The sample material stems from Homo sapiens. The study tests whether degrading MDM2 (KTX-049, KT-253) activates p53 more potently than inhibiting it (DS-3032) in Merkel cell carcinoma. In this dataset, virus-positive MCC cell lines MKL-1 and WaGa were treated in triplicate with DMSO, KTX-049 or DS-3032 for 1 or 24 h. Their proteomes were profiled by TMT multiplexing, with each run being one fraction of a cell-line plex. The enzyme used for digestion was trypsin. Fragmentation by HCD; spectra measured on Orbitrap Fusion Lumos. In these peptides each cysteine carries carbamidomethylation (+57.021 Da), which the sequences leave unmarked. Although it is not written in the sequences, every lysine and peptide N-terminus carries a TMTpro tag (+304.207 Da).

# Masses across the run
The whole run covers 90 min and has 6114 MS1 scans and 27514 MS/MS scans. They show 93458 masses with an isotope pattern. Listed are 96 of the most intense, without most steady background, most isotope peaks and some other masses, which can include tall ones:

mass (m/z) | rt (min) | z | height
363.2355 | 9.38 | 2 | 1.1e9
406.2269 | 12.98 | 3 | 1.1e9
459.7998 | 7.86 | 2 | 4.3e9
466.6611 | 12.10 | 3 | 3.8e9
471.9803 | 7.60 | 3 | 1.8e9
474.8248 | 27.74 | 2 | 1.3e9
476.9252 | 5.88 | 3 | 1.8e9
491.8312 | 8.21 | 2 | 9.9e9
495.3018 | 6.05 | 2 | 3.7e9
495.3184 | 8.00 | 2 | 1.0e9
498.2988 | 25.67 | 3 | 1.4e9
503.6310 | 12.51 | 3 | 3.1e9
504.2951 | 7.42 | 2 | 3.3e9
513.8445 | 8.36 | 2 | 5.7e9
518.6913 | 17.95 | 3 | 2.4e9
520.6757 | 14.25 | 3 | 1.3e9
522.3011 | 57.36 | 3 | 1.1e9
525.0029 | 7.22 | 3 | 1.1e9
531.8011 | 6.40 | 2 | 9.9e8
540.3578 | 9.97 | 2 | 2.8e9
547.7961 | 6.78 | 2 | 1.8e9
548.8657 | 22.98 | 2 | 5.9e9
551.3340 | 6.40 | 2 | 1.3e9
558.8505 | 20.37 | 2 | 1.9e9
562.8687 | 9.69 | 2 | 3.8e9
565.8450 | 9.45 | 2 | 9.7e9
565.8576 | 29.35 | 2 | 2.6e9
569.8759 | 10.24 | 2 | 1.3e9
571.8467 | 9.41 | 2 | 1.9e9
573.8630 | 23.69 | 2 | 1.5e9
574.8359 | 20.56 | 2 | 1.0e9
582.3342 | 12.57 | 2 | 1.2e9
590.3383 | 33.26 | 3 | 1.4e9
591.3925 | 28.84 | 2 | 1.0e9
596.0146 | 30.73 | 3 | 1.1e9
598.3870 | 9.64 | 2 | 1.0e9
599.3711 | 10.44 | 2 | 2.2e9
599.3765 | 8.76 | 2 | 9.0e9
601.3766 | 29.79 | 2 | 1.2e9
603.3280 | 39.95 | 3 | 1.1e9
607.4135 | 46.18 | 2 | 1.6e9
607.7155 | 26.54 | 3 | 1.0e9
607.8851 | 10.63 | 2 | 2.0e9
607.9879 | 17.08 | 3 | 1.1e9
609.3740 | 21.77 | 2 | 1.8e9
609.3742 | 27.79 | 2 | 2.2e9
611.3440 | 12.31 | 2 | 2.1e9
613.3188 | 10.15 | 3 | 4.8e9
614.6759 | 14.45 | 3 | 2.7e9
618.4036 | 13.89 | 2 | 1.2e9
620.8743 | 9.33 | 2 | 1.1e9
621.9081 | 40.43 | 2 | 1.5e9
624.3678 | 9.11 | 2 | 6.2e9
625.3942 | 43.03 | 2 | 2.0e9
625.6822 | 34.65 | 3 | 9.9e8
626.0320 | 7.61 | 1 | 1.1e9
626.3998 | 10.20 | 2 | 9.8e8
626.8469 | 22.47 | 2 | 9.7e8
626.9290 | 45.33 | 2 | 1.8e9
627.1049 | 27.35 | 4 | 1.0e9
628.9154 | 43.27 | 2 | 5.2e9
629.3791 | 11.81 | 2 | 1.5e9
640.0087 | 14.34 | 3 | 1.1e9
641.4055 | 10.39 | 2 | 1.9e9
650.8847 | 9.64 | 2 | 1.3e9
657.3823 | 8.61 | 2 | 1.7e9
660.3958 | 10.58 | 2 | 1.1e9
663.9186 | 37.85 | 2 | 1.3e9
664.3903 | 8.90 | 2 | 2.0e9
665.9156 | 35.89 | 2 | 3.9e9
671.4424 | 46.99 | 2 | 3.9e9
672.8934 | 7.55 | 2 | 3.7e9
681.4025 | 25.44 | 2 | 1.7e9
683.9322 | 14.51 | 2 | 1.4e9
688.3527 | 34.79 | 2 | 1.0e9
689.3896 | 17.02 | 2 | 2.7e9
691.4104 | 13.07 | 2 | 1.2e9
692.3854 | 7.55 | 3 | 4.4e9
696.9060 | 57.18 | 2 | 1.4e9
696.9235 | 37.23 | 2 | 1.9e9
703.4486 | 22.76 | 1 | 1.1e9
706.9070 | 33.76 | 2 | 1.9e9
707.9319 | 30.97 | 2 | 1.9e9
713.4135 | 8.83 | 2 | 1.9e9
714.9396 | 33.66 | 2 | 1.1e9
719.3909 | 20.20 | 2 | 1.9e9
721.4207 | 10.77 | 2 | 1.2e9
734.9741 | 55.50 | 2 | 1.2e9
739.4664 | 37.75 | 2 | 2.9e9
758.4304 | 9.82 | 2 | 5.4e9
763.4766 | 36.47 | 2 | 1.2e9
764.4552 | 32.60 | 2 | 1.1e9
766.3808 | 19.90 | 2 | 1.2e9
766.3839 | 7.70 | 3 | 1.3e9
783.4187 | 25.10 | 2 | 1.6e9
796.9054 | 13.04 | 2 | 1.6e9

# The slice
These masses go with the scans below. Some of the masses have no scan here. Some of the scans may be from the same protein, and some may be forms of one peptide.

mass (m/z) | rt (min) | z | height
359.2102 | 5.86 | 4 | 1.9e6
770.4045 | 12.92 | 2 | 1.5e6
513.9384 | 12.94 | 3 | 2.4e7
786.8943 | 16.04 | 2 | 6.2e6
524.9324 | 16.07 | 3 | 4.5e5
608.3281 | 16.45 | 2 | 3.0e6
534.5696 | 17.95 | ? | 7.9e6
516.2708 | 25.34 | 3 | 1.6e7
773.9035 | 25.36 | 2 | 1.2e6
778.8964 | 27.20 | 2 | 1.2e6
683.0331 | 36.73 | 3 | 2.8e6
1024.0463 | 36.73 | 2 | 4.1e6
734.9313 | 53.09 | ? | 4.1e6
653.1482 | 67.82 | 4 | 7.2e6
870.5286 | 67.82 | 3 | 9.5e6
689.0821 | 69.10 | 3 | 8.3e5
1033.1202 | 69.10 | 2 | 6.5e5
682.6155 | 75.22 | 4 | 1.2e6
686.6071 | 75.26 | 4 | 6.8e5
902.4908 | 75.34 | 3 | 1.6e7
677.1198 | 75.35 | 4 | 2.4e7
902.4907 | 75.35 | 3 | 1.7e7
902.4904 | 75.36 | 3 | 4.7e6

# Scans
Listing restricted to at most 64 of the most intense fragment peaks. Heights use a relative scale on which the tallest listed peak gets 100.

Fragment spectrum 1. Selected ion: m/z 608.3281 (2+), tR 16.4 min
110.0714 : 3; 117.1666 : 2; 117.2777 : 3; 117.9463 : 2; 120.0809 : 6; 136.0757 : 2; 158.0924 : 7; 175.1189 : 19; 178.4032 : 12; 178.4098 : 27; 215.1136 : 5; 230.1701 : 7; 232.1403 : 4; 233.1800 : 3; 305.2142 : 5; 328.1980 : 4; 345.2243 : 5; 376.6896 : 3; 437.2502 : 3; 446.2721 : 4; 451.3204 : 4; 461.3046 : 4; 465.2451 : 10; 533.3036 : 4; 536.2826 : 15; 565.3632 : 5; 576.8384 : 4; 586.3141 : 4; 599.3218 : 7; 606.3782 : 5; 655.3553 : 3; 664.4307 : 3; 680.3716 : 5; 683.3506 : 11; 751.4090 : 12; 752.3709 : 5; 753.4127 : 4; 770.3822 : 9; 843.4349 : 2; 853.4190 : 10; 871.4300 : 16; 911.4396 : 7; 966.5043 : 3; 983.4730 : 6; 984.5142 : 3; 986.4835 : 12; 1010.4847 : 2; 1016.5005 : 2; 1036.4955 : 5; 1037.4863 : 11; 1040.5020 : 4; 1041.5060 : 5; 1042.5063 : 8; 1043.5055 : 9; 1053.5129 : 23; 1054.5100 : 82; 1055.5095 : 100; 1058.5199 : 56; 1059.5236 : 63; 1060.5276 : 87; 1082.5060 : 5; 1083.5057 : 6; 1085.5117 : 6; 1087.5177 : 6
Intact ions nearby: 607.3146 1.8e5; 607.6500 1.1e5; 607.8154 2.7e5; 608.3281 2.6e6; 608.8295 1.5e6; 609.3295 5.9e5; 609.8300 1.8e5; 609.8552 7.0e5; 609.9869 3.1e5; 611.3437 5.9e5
Peaks accounted for: 175.1189 is y_1, 232.1403 is y_2, 345.2243 is y_3, 446.2721 is y_4, 533.3036 is y_5, 680.3716 is y_6, 751.4090 is y_7, 465.2451 is b_1, 536.2826 is b_2, 683.3506 is b_3, 770.3822 is b_4, 871.4300 is b_5, 984.5142 is b_6, 158.0924 is y_1-NH3, 215.1136 is y_2-NH3, 328.1980 is y_3-NH3, 752.3709 is b_4-H2O, 853.4190 is b_5-H2O, 966.5043 is b_6-H2O, 437.2502 is a_1, 655.3553 is a_3, 843.4349 is a_5, 599.3218 is prec-H2O++, 120.0809 is imm. F, 305.2142 is whole tag
Leading candidate: CAFSTLGR
Match confidence: 0.99
From: BLOC-2 complex member HPS3 (HPS3, Q969F9)

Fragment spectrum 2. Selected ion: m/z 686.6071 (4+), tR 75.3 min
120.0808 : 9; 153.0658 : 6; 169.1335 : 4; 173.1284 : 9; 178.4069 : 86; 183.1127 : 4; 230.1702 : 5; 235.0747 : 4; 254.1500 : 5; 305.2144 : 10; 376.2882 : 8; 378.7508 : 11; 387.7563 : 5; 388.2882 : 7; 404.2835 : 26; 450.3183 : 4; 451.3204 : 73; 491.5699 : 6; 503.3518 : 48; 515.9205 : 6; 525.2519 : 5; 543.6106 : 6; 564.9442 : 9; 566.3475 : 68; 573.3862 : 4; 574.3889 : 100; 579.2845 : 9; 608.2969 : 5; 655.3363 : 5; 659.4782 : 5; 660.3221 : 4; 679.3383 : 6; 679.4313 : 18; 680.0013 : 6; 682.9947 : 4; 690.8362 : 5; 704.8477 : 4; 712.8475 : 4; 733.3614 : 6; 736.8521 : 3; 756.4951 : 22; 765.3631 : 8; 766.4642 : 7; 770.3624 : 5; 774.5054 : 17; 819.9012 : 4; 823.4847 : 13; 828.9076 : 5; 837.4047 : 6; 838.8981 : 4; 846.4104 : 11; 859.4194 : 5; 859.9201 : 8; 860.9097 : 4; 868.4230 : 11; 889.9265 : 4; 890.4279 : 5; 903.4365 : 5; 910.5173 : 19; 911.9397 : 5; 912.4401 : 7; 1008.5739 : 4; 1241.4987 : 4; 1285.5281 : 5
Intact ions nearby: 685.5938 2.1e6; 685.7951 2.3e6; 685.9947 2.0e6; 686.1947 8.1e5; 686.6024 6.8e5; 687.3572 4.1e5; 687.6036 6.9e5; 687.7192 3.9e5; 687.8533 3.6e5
Peaks accounted for: none made
Leading candidate: no reliable match

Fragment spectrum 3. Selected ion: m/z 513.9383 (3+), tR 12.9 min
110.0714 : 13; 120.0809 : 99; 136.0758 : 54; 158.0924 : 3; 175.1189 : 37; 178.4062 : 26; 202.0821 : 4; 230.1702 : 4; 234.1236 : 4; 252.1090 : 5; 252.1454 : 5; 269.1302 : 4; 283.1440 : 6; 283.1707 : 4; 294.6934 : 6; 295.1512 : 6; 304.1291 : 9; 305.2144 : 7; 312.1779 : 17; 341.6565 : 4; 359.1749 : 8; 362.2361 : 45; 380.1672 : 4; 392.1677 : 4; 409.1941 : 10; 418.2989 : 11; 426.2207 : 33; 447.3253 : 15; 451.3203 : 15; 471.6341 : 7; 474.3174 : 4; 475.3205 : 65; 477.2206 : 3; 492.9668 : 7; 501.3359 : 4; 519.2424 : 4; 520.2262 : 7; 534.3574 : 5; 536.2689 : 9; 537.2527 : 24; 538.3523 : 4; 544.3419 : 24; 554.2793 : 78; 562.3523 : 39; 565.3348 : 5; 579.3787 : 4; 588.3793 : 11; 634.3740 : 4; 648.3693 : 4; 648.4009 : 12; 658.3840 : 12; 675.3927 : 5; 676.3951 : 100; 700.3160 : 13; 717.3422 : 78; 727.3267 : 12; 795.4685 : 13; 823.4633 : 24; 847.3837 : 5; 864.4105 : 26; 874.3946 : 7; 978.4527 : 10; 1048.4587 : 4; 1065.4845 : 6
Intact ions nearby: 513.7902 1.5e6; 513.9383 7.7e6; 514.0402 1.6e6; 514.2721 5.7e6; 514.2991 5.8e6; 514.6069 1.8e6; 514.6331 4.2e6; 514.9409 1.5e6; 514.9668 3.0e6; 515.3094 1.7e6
Peaks accounted for: 175.1189 is y_1, 312.1779 is y_2, 426.2207 is y_3, 554.2793 is y_4, 717.3422 is y_5, 359.1749 is y_5++, 864.4105 is y_6, 978.4527 is y_7, 1065.4845 is y_8, 362.2361 is b_1, 475.3205 is b_2, 562.3523 is b_3, 676.3951 is b_4, 823.4633 is b_5, 158.0924 is y_1-NH3, 295.1512 is y_2-NH3, 409.1941 is y_3-NH3, 536.2689 is y_4-H2O, 537.2527 is y_4-NH3, 269.1302 is y_4-NH3++, 700.3160 is y_5-NH3, 847.3837 is y_6-NH3, 1048.4587 is y_8-NH3, 544.3419 is b_3-H2O, 658.3840 is b_4-H2O, 447.3253 is a_2, 534.3574 is a_3, 648.4009 is a_4, 795.4685 is a_5, 202.0821 is internal-SN, 252.1090 is internal-NH, 380.1672 is internal-QNH, 110.0714 is imm. H, 120.0809 is imm. F, 136.0758 is imm. Y, 305.2144 is whole tag
Leading candidate: GLSNFYQNHR
Match confidence: 0.99
From: Cell cycle control protein 50A (TMEM30A, Q9NV96)

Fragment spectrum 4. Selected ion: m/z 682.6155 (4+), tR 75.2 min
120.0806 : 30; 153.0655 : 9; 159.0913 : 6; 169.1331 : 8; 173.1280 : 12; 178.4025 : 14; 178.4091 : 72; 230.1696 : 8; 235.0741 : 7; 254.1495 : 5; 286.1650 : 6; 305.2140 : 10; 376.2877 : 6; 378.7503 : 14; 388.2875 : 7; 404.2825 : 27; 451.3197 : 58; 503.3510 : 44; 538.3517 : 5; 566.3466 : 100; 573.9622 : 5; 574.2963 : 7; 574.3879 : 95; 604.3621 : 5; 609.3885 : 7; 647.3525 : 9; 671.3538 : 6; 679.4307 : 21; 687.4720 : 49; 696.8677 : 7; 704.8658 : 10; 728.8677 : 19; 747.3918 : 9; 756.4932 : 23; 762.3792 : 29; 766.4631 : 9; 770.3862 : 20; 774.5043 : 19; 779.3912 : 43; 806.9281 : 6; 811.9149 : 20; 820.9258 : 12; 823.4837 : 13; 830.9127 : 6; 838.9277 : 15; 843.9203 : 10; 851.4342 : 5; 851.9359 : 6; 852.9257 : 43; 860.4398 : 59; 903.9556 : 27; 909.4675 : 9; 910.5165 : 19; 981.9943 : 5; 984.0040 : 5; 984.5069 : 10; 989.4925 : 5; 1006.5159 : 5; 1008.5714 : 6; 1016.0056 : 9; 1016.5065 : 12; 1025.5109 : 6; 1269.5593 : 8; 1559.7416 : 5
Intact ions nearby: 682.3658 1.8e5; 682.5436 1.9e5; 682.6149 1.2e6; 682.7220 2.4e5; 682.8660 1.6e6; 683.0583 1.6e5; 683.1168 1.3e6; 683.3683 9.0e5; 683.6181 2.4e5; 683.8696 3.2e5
Peaks accounted for: none made
Leading candidate: no reliable match

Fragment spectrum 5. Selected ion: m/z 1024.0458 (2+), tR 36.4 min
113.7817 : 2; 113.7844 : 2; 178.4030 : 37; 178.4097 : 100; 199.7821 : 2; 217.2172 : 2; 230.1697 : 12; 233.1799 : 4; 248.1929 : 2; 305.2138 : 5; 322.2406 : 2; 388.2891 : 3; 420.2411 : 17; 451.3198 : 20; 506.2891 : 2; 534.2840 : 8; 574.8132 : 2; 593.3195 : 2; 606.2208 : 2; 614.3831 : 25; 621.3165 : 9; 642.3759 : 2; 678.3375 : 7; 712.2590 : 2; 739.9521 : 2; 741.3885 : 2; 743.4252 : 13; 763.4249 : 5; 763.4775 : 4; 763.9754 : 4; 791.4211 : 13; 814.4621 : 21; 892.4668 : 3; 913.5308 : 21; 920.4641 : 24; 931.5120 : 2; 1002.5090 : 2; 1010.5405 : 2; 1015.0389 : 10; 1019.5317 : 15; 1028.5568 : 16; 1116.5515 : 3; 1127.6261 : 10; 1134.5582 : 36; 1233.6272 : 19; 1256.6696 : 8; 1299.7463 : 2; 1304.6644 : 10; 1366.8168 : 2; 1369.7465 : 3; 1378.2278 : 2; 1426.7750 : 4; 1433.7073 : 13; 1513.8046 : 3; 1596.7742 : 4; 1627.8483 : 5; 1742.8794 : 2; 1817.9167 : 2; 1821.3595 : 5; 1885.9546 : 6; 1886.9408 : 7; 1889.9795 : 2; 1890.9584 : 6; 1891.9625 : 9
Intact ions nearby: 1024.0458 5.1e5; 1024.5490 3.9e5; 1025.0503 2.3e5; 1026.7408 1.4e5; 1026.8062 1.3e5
Peaks accounted for: 451.3198 is y_1, 614.3831 is y_2, 743.4252 is y_3, 814.4621 is y_4, 913.5308 is y_5, 1028.5568 is y_6, 1127.6261 is y_7, 1256.6696 is y_8, 1369.7465 is y_9, 1426.7750 is y_10, 1513.8046 is y_11, 1627.8483 is y_12, 420.2411 is b_1, 534.2840 is b_2, 621.3165 is b_3, 678.3375 is b_4, 791.4211 is b_5, 920.4641 is b_6, 1019.5317 is b_7, 1134.5582 is b_8, 1233.6272 is b_9, 1304.6644 is b_10, 1433.7073 is b_11, 1596.7742 is b_12, 1010.5405 is y_6-H2O, 1002.5090 is b_7-NH3, 1116.5515 is b_8-H2O, 506.2891 is a_2, 593.3195 is a_3, 763.4249 is a_5, 892.4668 is a_6, 1015.0389 is prec-H2O++, 305.2138 is whole tag
Leading candidate: DNSGLEVDVAEYK
Match confidence: 0.99
From: DNA-binding protein SATB1 (SATB1, Q01826)

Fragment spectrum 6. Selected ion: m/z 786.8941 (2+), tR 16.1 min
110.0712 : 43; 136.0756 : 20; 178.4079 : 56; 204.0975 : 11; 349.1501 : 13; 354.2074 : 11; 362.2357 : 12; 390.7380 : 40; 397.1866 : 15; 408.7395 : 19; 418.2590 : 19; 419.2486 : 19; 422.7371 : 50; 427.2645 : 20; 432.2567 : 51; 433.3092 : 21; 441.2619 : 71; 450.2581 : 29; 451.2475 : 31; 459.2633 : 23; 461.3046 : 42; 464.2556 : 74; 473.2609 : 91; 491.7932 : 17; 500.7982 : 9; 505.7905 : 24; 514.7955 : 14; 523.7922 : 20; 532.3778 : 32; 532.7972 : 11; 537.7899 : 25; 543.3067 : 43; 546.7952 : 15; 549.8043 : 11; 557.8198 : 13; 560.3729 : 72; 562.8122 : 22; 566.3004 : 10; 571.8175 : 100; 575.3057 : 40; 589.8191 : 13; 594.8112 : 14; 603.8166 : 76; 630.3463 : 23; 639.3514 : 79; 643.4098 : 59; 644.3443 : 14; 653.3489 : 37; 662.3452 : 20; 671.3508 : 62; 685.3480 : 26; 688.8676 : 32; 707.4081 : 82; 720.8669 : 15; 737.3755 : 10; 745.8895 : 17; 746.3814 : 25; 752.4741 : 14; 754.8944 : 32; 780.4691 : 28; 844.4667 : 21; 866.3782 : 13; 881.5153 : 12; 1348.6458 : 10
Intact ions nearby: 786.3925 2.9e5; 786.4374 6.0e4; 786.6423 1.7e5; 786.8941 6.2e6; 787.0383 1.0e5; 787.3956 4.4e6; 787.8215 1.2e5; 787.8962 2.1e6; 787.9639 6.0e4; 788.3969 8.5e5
Peaks accounted for: 204.0975 is y_2, 866.3782 is y_8, 362.2357 is b_1, 461.3046 is b_2, 560.3729 is b_3, 707.4081 is b_4, 844.4667 is b_5, 473.2609 is b_6++, 546.7952 is b_7++, 575.3057 is b_8++, 603.8166 is b_9++, 685.3480 is b_10++, 720.8669 is b_11++, 349.1501 is y_3-H2O, 643.4098 is b_4-CH4SO, 780.4691 is b_5-CH4SO, 881.5153 is b_6-CH4SO, 464.2556 is b_6-H2O++, 537.7899 is b_7-H2O++, 566.3004 is b_8-H2O++, 594.8112 is b_9-H2O++, 433.3092 is a_2, 532.3778 is a_3, 754.8944 is prec-CH4SO++, 110.0712 is imm. H, 136.0756 is imm. Y
Leading candidate: GVVM(+15.99)HTFGGYAN
Match confidence: 0.99
From: WD repeat-containing protein 82 (WDR82, Q6UXN9)

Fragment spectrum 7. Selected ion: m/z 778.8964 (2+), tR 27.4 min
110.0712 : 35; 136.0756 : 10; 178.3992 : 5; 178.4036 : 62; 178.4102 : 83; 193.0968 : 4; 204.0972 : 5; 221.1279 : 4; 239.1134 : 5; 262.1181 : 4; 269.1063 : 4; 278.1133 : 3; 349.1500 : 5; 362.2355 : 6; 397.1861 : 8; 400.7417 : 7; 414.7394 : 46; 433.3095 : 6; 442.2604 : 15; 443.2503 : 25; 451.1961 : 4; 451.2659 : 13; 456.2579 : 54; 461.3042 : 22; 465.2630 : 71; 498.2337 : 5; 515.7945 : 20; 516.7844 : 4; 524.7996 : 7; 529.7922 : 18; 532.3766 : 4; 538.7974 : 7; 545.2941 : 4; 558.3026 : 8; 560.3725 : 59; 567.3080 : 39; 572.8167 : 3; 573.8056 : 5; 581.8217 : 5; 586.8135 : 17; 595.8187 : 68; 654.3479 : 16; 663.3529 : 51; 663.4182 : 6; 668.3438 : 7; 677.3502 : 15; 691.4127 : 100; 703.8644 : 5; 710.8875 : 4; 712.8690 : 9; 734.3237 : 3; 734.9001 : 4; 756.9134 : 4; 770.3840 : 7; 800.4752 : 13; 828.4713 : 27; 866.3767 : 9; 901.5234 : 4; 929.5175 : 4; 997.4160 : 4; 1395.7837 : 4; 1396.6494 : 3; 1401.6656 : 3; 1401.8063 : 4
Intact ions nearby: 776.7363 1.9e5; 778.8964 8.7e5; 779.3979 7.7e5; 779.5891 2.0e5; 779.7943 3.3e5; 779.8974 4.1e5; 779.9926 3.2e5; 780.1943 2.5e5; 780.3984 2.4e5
Against scan 6, the neutral mass is about 16.00 Da lighter. Recurring here: scan 6's b_1, b_2, b_3, y_2 and y_8. Shifted by that mass, divided by the ion's charge: scan 6's b_4 to 691.4127, b_5 to 828.4713, b_6++ to 465.2630, b_7++ to 538.7974, b_8++ to 567.3080.
Peaks accounted for: 204.0972 is y_2, 866.3767 is y_8, 997.4160 is y_9, 362.2355 is b_1, 461.3042 is b_2, 560.3725 is b_3, 691.4127 is b_4, 828.4713 is b_5, 929.5175 is b_6, 465.2630 is b_6++, 538.7974 is b_7++, 567.3080 is b_8++, 595.8187 is b_9++, 677.3502 is b_10++, 712.8690 is b_11++, 349.1500 is y_3-H2O, 456.2579 is b_6-H2O++, 529.7922 is b_7-H2O++, 558.3026 is b_8-H2O++, 586.8135 is b_9-H2O++, 668.3438 is b_10-H2O++, 703.8644 is b_11-H2O++, 433.3095 is a_2, 532.3766 is a_3, 663.4182 is a_4, 800.4752 is a_5, 901.5234 is a_6, 770.3840 is prec-NH3++, 239.1134 is internal-HT, 262.1181 is internal-FGG, 269.1063 is internal-MH, 278.1133 is internal-GGY, 110.0712 is imm. H, 136.0756 is imm. Y
Leading candidate: GVVMHTFGGYAN
Match confidence: 0.99
From: WD repeat-containing protein 82 (WDR82, Q6UXN9)

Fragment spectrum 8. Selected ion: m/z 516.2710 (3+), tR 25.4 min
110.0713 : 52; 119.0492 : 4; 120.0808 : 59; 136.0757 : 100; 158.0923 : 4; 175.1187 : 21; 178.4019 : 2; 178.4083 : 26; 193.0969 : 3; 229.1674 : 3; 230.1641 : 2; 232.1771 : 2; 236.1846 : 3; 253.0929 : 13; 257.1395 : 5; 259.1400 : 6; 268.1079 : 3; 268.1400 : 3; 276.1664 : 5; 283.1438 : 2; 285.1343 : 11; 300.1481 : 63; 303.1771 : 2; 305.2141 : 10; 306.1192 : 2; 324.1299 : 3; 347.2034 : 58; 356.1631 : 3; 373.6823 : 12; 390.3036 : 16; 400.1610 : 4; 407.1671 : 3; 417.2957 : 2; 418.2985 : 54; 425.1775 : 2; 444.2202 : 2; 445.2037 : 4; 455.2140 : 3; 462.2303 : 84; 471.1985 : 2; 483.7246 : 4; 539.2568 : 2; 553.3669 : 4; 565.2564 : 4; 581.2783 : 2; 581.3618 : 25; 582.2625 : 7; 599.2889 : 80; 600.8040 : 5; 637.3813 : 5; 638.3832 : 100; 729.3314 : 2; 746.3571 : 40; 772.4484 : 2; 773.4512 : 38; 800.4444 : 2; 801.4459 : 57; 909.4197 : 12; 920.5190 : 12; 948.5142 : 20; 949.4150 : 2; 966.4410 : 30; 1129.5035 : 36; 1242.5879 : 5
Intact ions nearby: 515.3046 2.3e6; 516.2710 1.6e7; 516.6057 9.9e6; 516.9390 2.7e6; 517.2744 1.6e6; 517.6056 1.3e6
Peaks accounted for: 175.1187 is y_1, 276.1664 is y_2, 347.2034 is y_3, 462.2303 is y_4, 599.2889 is y_5, 300.1481 is y_5++, 746.3571 is y_6, 373.6823 is y_6++, 909.4197 is y_7, 455.2140 is y_7++, 966.4410 is y_8, 483.7246 is y_8++, 1129.5035 is y_9, 565.2564 is y_9++, 418.2985 is b_1, 581.3618 is b_2, 638.3832 is b_3, 801.4459 is b_4, 948.5142 is b_5, 600.8040 is b_7++, 158.0923 is y_1-NH3, 259.1400 is y_2-NH3, 444.2202 is y_4-H2O, 445.2037 is y_4-NH3, 581.2783 is y_5-H2O, 582.2625 is y_5-NH3, 729.3314 is y_6-NH3, 949.4150 is y_8-NH3, 390.3036 is a_1, 553.3669 is a_2, 773.4512 is a_4, 920.5190 is a_5, 253.0929 is internal-HD, 257.1395 is internal-FH-CO, 285.1343 is internal-FH, 324.1299 is internal-HDA, 400.1610 is internal-FHD, 425.1775 is internal-HDAT, 471.1985 is internal-FHDA, 110.0713 is imm. H, 120.0808 is imm. F, 136.0757 is imm. Y, 305.2141 is whole tag
Leading candidate: LYGYFHDATR
Match confidence: 0.99
From: Aurora kinase A (AURKA, O14965)

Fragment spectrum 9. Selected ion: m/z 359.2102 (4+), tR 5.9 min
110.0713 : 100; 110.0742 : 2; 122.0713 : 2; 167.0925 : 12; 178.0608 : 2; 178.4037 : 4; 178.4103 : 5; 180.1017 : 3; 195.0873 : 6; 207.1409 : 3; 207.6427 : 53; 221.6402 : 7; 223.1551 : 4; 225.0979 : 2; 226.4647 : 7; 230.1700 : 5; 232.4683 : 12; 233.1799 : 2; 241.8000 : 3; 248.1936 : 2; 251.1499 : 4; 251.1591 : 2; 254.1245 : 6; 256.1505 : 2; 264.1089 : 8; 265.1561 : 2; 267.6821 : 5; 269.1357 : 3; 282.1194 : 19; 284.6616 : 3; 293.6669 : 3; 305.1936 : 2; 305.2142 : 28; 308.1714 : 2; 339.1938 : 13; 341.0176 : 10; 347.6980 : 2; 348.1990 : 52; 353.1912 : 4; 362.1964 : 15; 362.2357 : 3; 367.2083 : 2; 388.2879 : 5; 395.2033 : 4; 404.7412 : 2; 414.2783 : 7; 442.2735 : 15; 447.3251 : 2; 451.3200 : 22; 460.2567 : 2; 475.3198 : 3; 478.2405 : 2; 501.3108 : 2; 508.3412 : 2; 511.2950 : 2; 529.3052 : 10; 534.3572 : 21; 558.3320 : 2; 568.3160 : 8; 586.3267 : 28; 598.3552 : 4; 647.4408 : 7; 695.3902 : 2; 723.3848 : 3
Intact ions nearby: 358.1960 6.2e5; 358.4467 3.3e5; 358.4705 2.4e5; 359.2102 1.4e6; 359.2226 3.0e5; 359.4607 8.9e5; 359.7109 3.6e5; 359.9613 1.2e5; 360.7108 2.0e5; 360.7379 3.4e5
Peaks accounted for: 451.3200 is y_1, 598.3552 is y_2, 442.2735 is b_1, 221.6402 is b_1++, 529.3052 is b_2, 265.1561 is b_2++, 586.3267 is b_3, 293.6669 is b_3++, 723.3848 is b_4, 362.1964 is b_4++, 241.8000 is b_4+++, 534.3572 is y_2-CH4SO, 647.4408 is y_3-CH4SO, 511.2950 is b_2-H2O, 256.1505 is b_2-H2O++, 568.3160 is b_3-H2O, 284.6616 is b_3-H2O++, 353.1912 is b_4-H2O++, 414.2783 is a_1, 501.3108 is a_2, 558.3320 is a_3, 695.3902 is a_4, 167.0925 is internal-GH-CO, 195.0873 is internal-GH, 223.1551 is internal-HL-CO, 251.1499 is internal-HL, 264.1089 is internal-SGH-H2O, 282.1194 is internal-SGH, 308.1714 is internal-GHL, 395.2033 is internal-SGHL, 110.0713 is imm. H, 305.2142 is whole tag
Leading candidate: HSGHLM(+15.99)K
Match confidence: 0.99
From: DNA-binding protein SATB1 (SATB1, Q01826)

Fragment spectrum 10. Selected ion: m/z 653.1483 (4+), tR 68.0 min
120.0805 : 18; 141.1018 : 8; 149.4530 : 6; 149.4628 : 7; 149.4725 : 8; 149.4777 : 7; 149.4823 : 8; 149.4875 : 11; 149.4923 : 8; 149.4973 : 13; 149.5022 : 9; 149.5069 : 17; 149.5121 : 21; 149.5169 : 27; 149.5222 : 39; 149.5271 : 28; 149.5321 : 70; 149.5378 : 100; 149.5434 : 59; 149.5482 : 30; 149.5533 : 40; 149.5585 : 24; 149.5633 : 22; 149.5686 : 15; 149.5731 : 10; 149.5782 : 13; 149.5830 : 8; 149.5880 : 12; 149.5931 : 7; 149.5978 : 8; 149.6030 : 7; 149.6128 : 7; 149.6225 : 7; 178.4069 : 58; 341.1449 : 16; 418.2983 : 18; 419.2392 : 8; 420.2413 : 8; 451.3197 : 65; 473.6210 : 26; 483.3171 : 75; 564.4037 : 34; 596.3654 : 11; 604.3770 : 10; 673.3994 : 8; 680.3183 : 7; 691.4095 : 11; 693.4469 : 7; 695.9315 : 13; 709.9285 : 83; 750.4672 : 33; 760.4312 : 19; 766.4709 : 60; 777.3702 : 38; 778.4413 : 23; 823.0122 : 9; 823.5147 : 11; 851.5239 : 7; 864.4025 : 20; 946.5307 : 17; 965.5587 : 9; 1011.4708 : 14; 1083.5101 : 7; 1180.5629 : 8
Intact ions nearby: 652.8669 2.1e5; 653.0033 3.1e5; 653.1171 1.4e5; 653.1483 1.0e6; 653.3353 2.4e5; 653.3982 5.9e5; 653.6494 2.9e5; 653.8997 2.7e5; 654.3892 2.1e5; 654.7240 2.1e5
Peaks accounted for: 451.3197 is y_1, 564.4037 is y_2, 693.4469 is y_3, 750.4672 is y_4, 965.5587 is y_7, 420.2413 is b_1, 483.3171 is b_3++, 596.3654 is b_5++, 709.9285 is b_7++, 766.4709 is b_8++, 823.0122 is b_9++, 851.5239 is b_10++, 341.1449 is internal-PEN, 823.5147 is b_9++ iso1
Leading candidate: DIKPENLLLGSAGELK
Match confidence: 0.99
From: Aurora kinase A (AURKA, O14965)

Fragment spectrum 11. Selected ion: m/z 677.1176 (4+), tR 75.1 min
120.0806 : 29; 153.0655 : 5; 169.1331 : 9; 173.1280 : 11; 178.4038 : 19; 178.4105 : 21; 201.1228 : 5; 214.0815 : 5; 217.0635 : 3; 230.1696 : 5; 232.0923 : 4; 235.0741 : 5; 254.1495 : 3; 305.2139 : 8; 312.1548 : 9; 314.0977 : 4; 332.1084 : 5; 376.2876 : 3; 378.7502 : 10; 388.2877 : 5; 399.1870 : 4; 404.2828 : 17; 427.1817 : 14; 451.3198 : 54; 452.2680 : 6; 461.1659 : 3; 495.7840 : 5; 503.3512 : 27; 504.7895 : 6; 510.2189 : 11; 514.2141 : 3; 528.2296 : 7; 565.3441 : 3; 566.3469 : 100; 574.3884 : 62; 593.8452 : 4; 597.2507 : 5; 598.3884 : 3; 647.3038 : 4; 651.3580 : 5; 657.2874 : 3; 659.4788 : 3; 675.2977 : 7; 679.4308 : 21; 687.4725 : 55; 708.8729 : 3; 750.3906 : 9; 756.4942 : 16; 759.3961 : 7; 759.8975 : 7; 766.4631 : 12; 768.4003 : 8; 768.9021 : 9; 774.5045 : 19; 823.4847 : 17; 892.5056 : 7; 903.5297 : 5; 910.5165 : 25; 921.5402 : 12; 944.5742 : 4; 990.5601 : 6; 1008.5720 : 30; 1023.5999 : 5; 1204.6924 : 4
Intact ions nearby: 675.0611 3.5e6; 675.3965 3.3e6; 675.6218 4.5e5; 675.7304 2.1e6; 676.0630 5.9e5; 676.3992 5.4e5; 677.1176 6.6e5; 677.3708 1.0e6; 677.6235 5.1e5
Peaks accounted for: 451.3198 is y_1, 566.3469 is y_2, 679.4308 is y_3, 766.4631 is y_4, 823.4847 is y_5, 910.5165 is y_6, 1023.5999 is y_7, 404.2828 is b_1, 503.3512 is b_2, 574.3884 is b_3, 687.4725 is b_4, 774.5045 is b_5, 921.5402 is b_6, 1008.5720 is b_7, 1204.6924 is b_9, 892.5056 is y_6-H2O, 756.4942 is b_5-H2O, 903.5297 is b_6-H2O, 944.5742 is b_7-CH4SO, 990.5601 is b_7-H2O, 376.2876 is a_1, 659.4788 is a_4, 173.1280 is internal-LS-CO, 201.1228 is internal-LS, 214.0815 is internal-SGS-H2O, 217.0635 is internal-SM(+15.99)-H2O, 232.0923 is internal-SGS, 235.0741 is internal-SM(+15.99), 312.1548 is internal-PVD, 314.0977 is internal-DDT-H2O, 332.1084 is internal-DDT, 399.1870 is internal-SPVD, 427.1817 is internal-PVDD, 528.2296 is internal-PVDDT, 675.2977 is internal-PVDDTF, 120.0806 is imm. F, 305.2139 is whole tag
Leading candidate: VVALSM(+15.99)SPVDDTFISGSLDK
Match confidence: 0.99
From: WD repeat-containing protein 82 (WDR82, Q6UXN9)

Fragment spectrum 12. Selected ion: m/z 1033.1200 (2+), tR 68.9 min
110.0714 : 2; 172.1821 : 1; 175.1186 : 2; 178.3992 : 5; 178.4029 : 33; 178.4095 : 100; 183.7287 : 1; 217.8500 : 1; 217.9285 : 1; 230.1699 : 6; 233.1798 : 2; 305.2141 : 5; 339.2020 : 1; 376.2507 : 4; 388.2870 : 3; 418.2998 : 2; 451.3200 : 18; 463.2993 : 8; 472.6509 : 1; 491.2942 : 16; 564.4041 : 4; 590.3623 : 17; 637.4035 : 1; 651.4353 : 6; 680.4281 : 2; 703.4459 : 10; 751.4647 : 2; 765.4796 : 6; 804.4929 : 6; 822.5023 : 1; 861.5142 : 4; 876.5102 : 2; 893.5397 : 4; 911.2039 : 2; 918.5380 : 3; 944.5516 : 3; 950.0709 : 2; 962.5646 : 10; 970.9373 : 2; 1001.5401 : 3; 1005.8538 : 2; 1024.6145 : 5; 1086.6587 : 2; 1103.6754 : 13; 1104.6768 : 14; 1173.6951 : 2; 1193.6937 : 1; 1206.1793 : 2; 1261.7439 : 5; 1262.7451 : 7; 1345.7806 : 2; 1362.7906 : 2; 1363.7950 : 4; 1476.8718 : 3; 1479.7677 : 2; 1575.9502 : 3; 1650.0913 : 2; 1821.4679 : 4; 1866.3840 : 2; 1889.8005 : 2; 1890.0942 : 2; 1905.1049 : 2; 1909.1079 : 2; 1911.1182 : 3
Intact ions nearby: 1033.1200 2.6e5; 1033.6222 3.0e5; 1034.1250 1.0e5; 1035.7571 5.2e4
Peaks accounted for: 451.3200 is y_1, 564.4041 is y_2, 651.4353 is y_3, 765.4796 is y_4, 893.5397 is y_5, 1103.6754 is y_7, 1261.7439 is y_9, 1362.7906 is y_10, 491.2942 is b_1, 590.3623 is b_2, 703.4459 is b_3, 804.4929 is b_4, 861.5142 is b_5, 962.5646 is b_6, 876.5102 is y_5-NH3, 944.5516 is b_6-H2O, 463.2993 is a_1, 1024.6145 is prec-NH3++, 339.2020 is internal-PIQ, 305.2141 is whole tag, 1104.6768 is y_7 iso1, 1262.7451 is y_9 iso1, 1363.7950 is y_10 iso1
Leading candidate: WVLTGTPIQNSLK
Match confidence: 0.99
From: Helicase-like transcription factor (HLTF, Q14527)

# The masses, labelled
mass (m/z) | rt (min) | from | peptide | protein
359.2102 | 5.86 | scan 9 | HSGHLM(+15.99)K | SATB1
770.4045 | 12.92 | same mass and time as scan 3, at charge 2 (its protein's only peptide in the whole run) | GLSNFYQNHR | TMEM30A (rests on one peptide)
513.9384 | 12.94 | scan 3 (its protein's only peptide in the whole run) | GLSNFYQNHR | TMEM30A (rests on one peptide)
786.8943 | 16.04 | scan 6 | GVVM(+15.99)HTFGGYAN | WDR82
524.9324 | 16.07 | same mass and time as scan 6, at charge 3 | GVVM(+15.99)HTFGGYAN | WDR82
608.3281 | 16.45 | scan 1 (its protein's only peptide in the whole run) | CAFSTLGR | HPS3 (rests on one peptide)
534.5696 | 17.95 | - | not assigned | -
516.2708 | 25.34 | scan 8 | LYGYFHDATR | AURKA
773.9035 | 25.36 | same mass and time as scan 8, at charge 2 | LYGYFHDATR | AURKA
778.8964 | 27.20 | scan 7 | GVVMHTFGGYAN | WDR82
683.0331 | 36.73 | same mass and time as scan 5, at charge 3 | DNSGLEVDVAEYK | SATB1
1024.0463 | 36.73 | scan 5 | DNSGLEVDVAEYK | SATB1
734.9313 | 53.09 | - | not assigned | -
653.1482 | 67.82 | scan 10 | DIKPENLLLGSAGELK | AURKA
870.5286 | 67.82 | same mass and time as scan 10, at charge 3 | DIKPENLLLGSAGELK | AURKA
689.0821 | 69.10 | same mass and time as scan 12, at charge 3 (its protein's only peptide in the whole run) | WVLTGTPIQNSLK | HLTF (rests on one peptide)
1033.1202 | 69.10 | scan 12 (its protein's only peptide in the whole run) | WVLTGTPIQNSLK | HLTF (rests on one peptide)
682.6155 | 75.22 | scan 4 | not assigned | -
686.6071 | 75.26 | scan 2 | not assigned | -
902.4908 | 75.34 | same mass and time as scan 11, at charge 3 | VVALSM(+15.99)SPVDDTFISGSLDK | WDR82
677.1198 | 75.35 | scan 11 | VVALSM(+15.99)SPVDDTFISGSLDK | WDR82
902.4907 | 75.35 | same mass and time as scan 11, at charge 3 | VVALSM(+15.99)SPVDDTFISGSLDK | WDR82
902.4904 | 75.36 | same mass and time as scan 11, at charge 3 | VVALSM(+15.99)SPVDDTFISGSLDK | WDR82

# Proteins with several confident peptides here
- Scans 5 and 9: 2 peptides of DNA-binding protein SATB1 (SATB1, Q01826). These scans cover residues 59-65 and 708-720 of its 763 residues.
- Scans 6, 7 and 11: 2 peptides of WD repeat-containing protein 82 (WDR82, Q6UXN9). These scans cover residues 110-129 and 226-237 of its 313 residues.
- Scans 8 and 10: 2 peptides of Aurora kinase A (AURKA, O14965). These scans cover residues 196-205 and 256-271 of its 403 residues.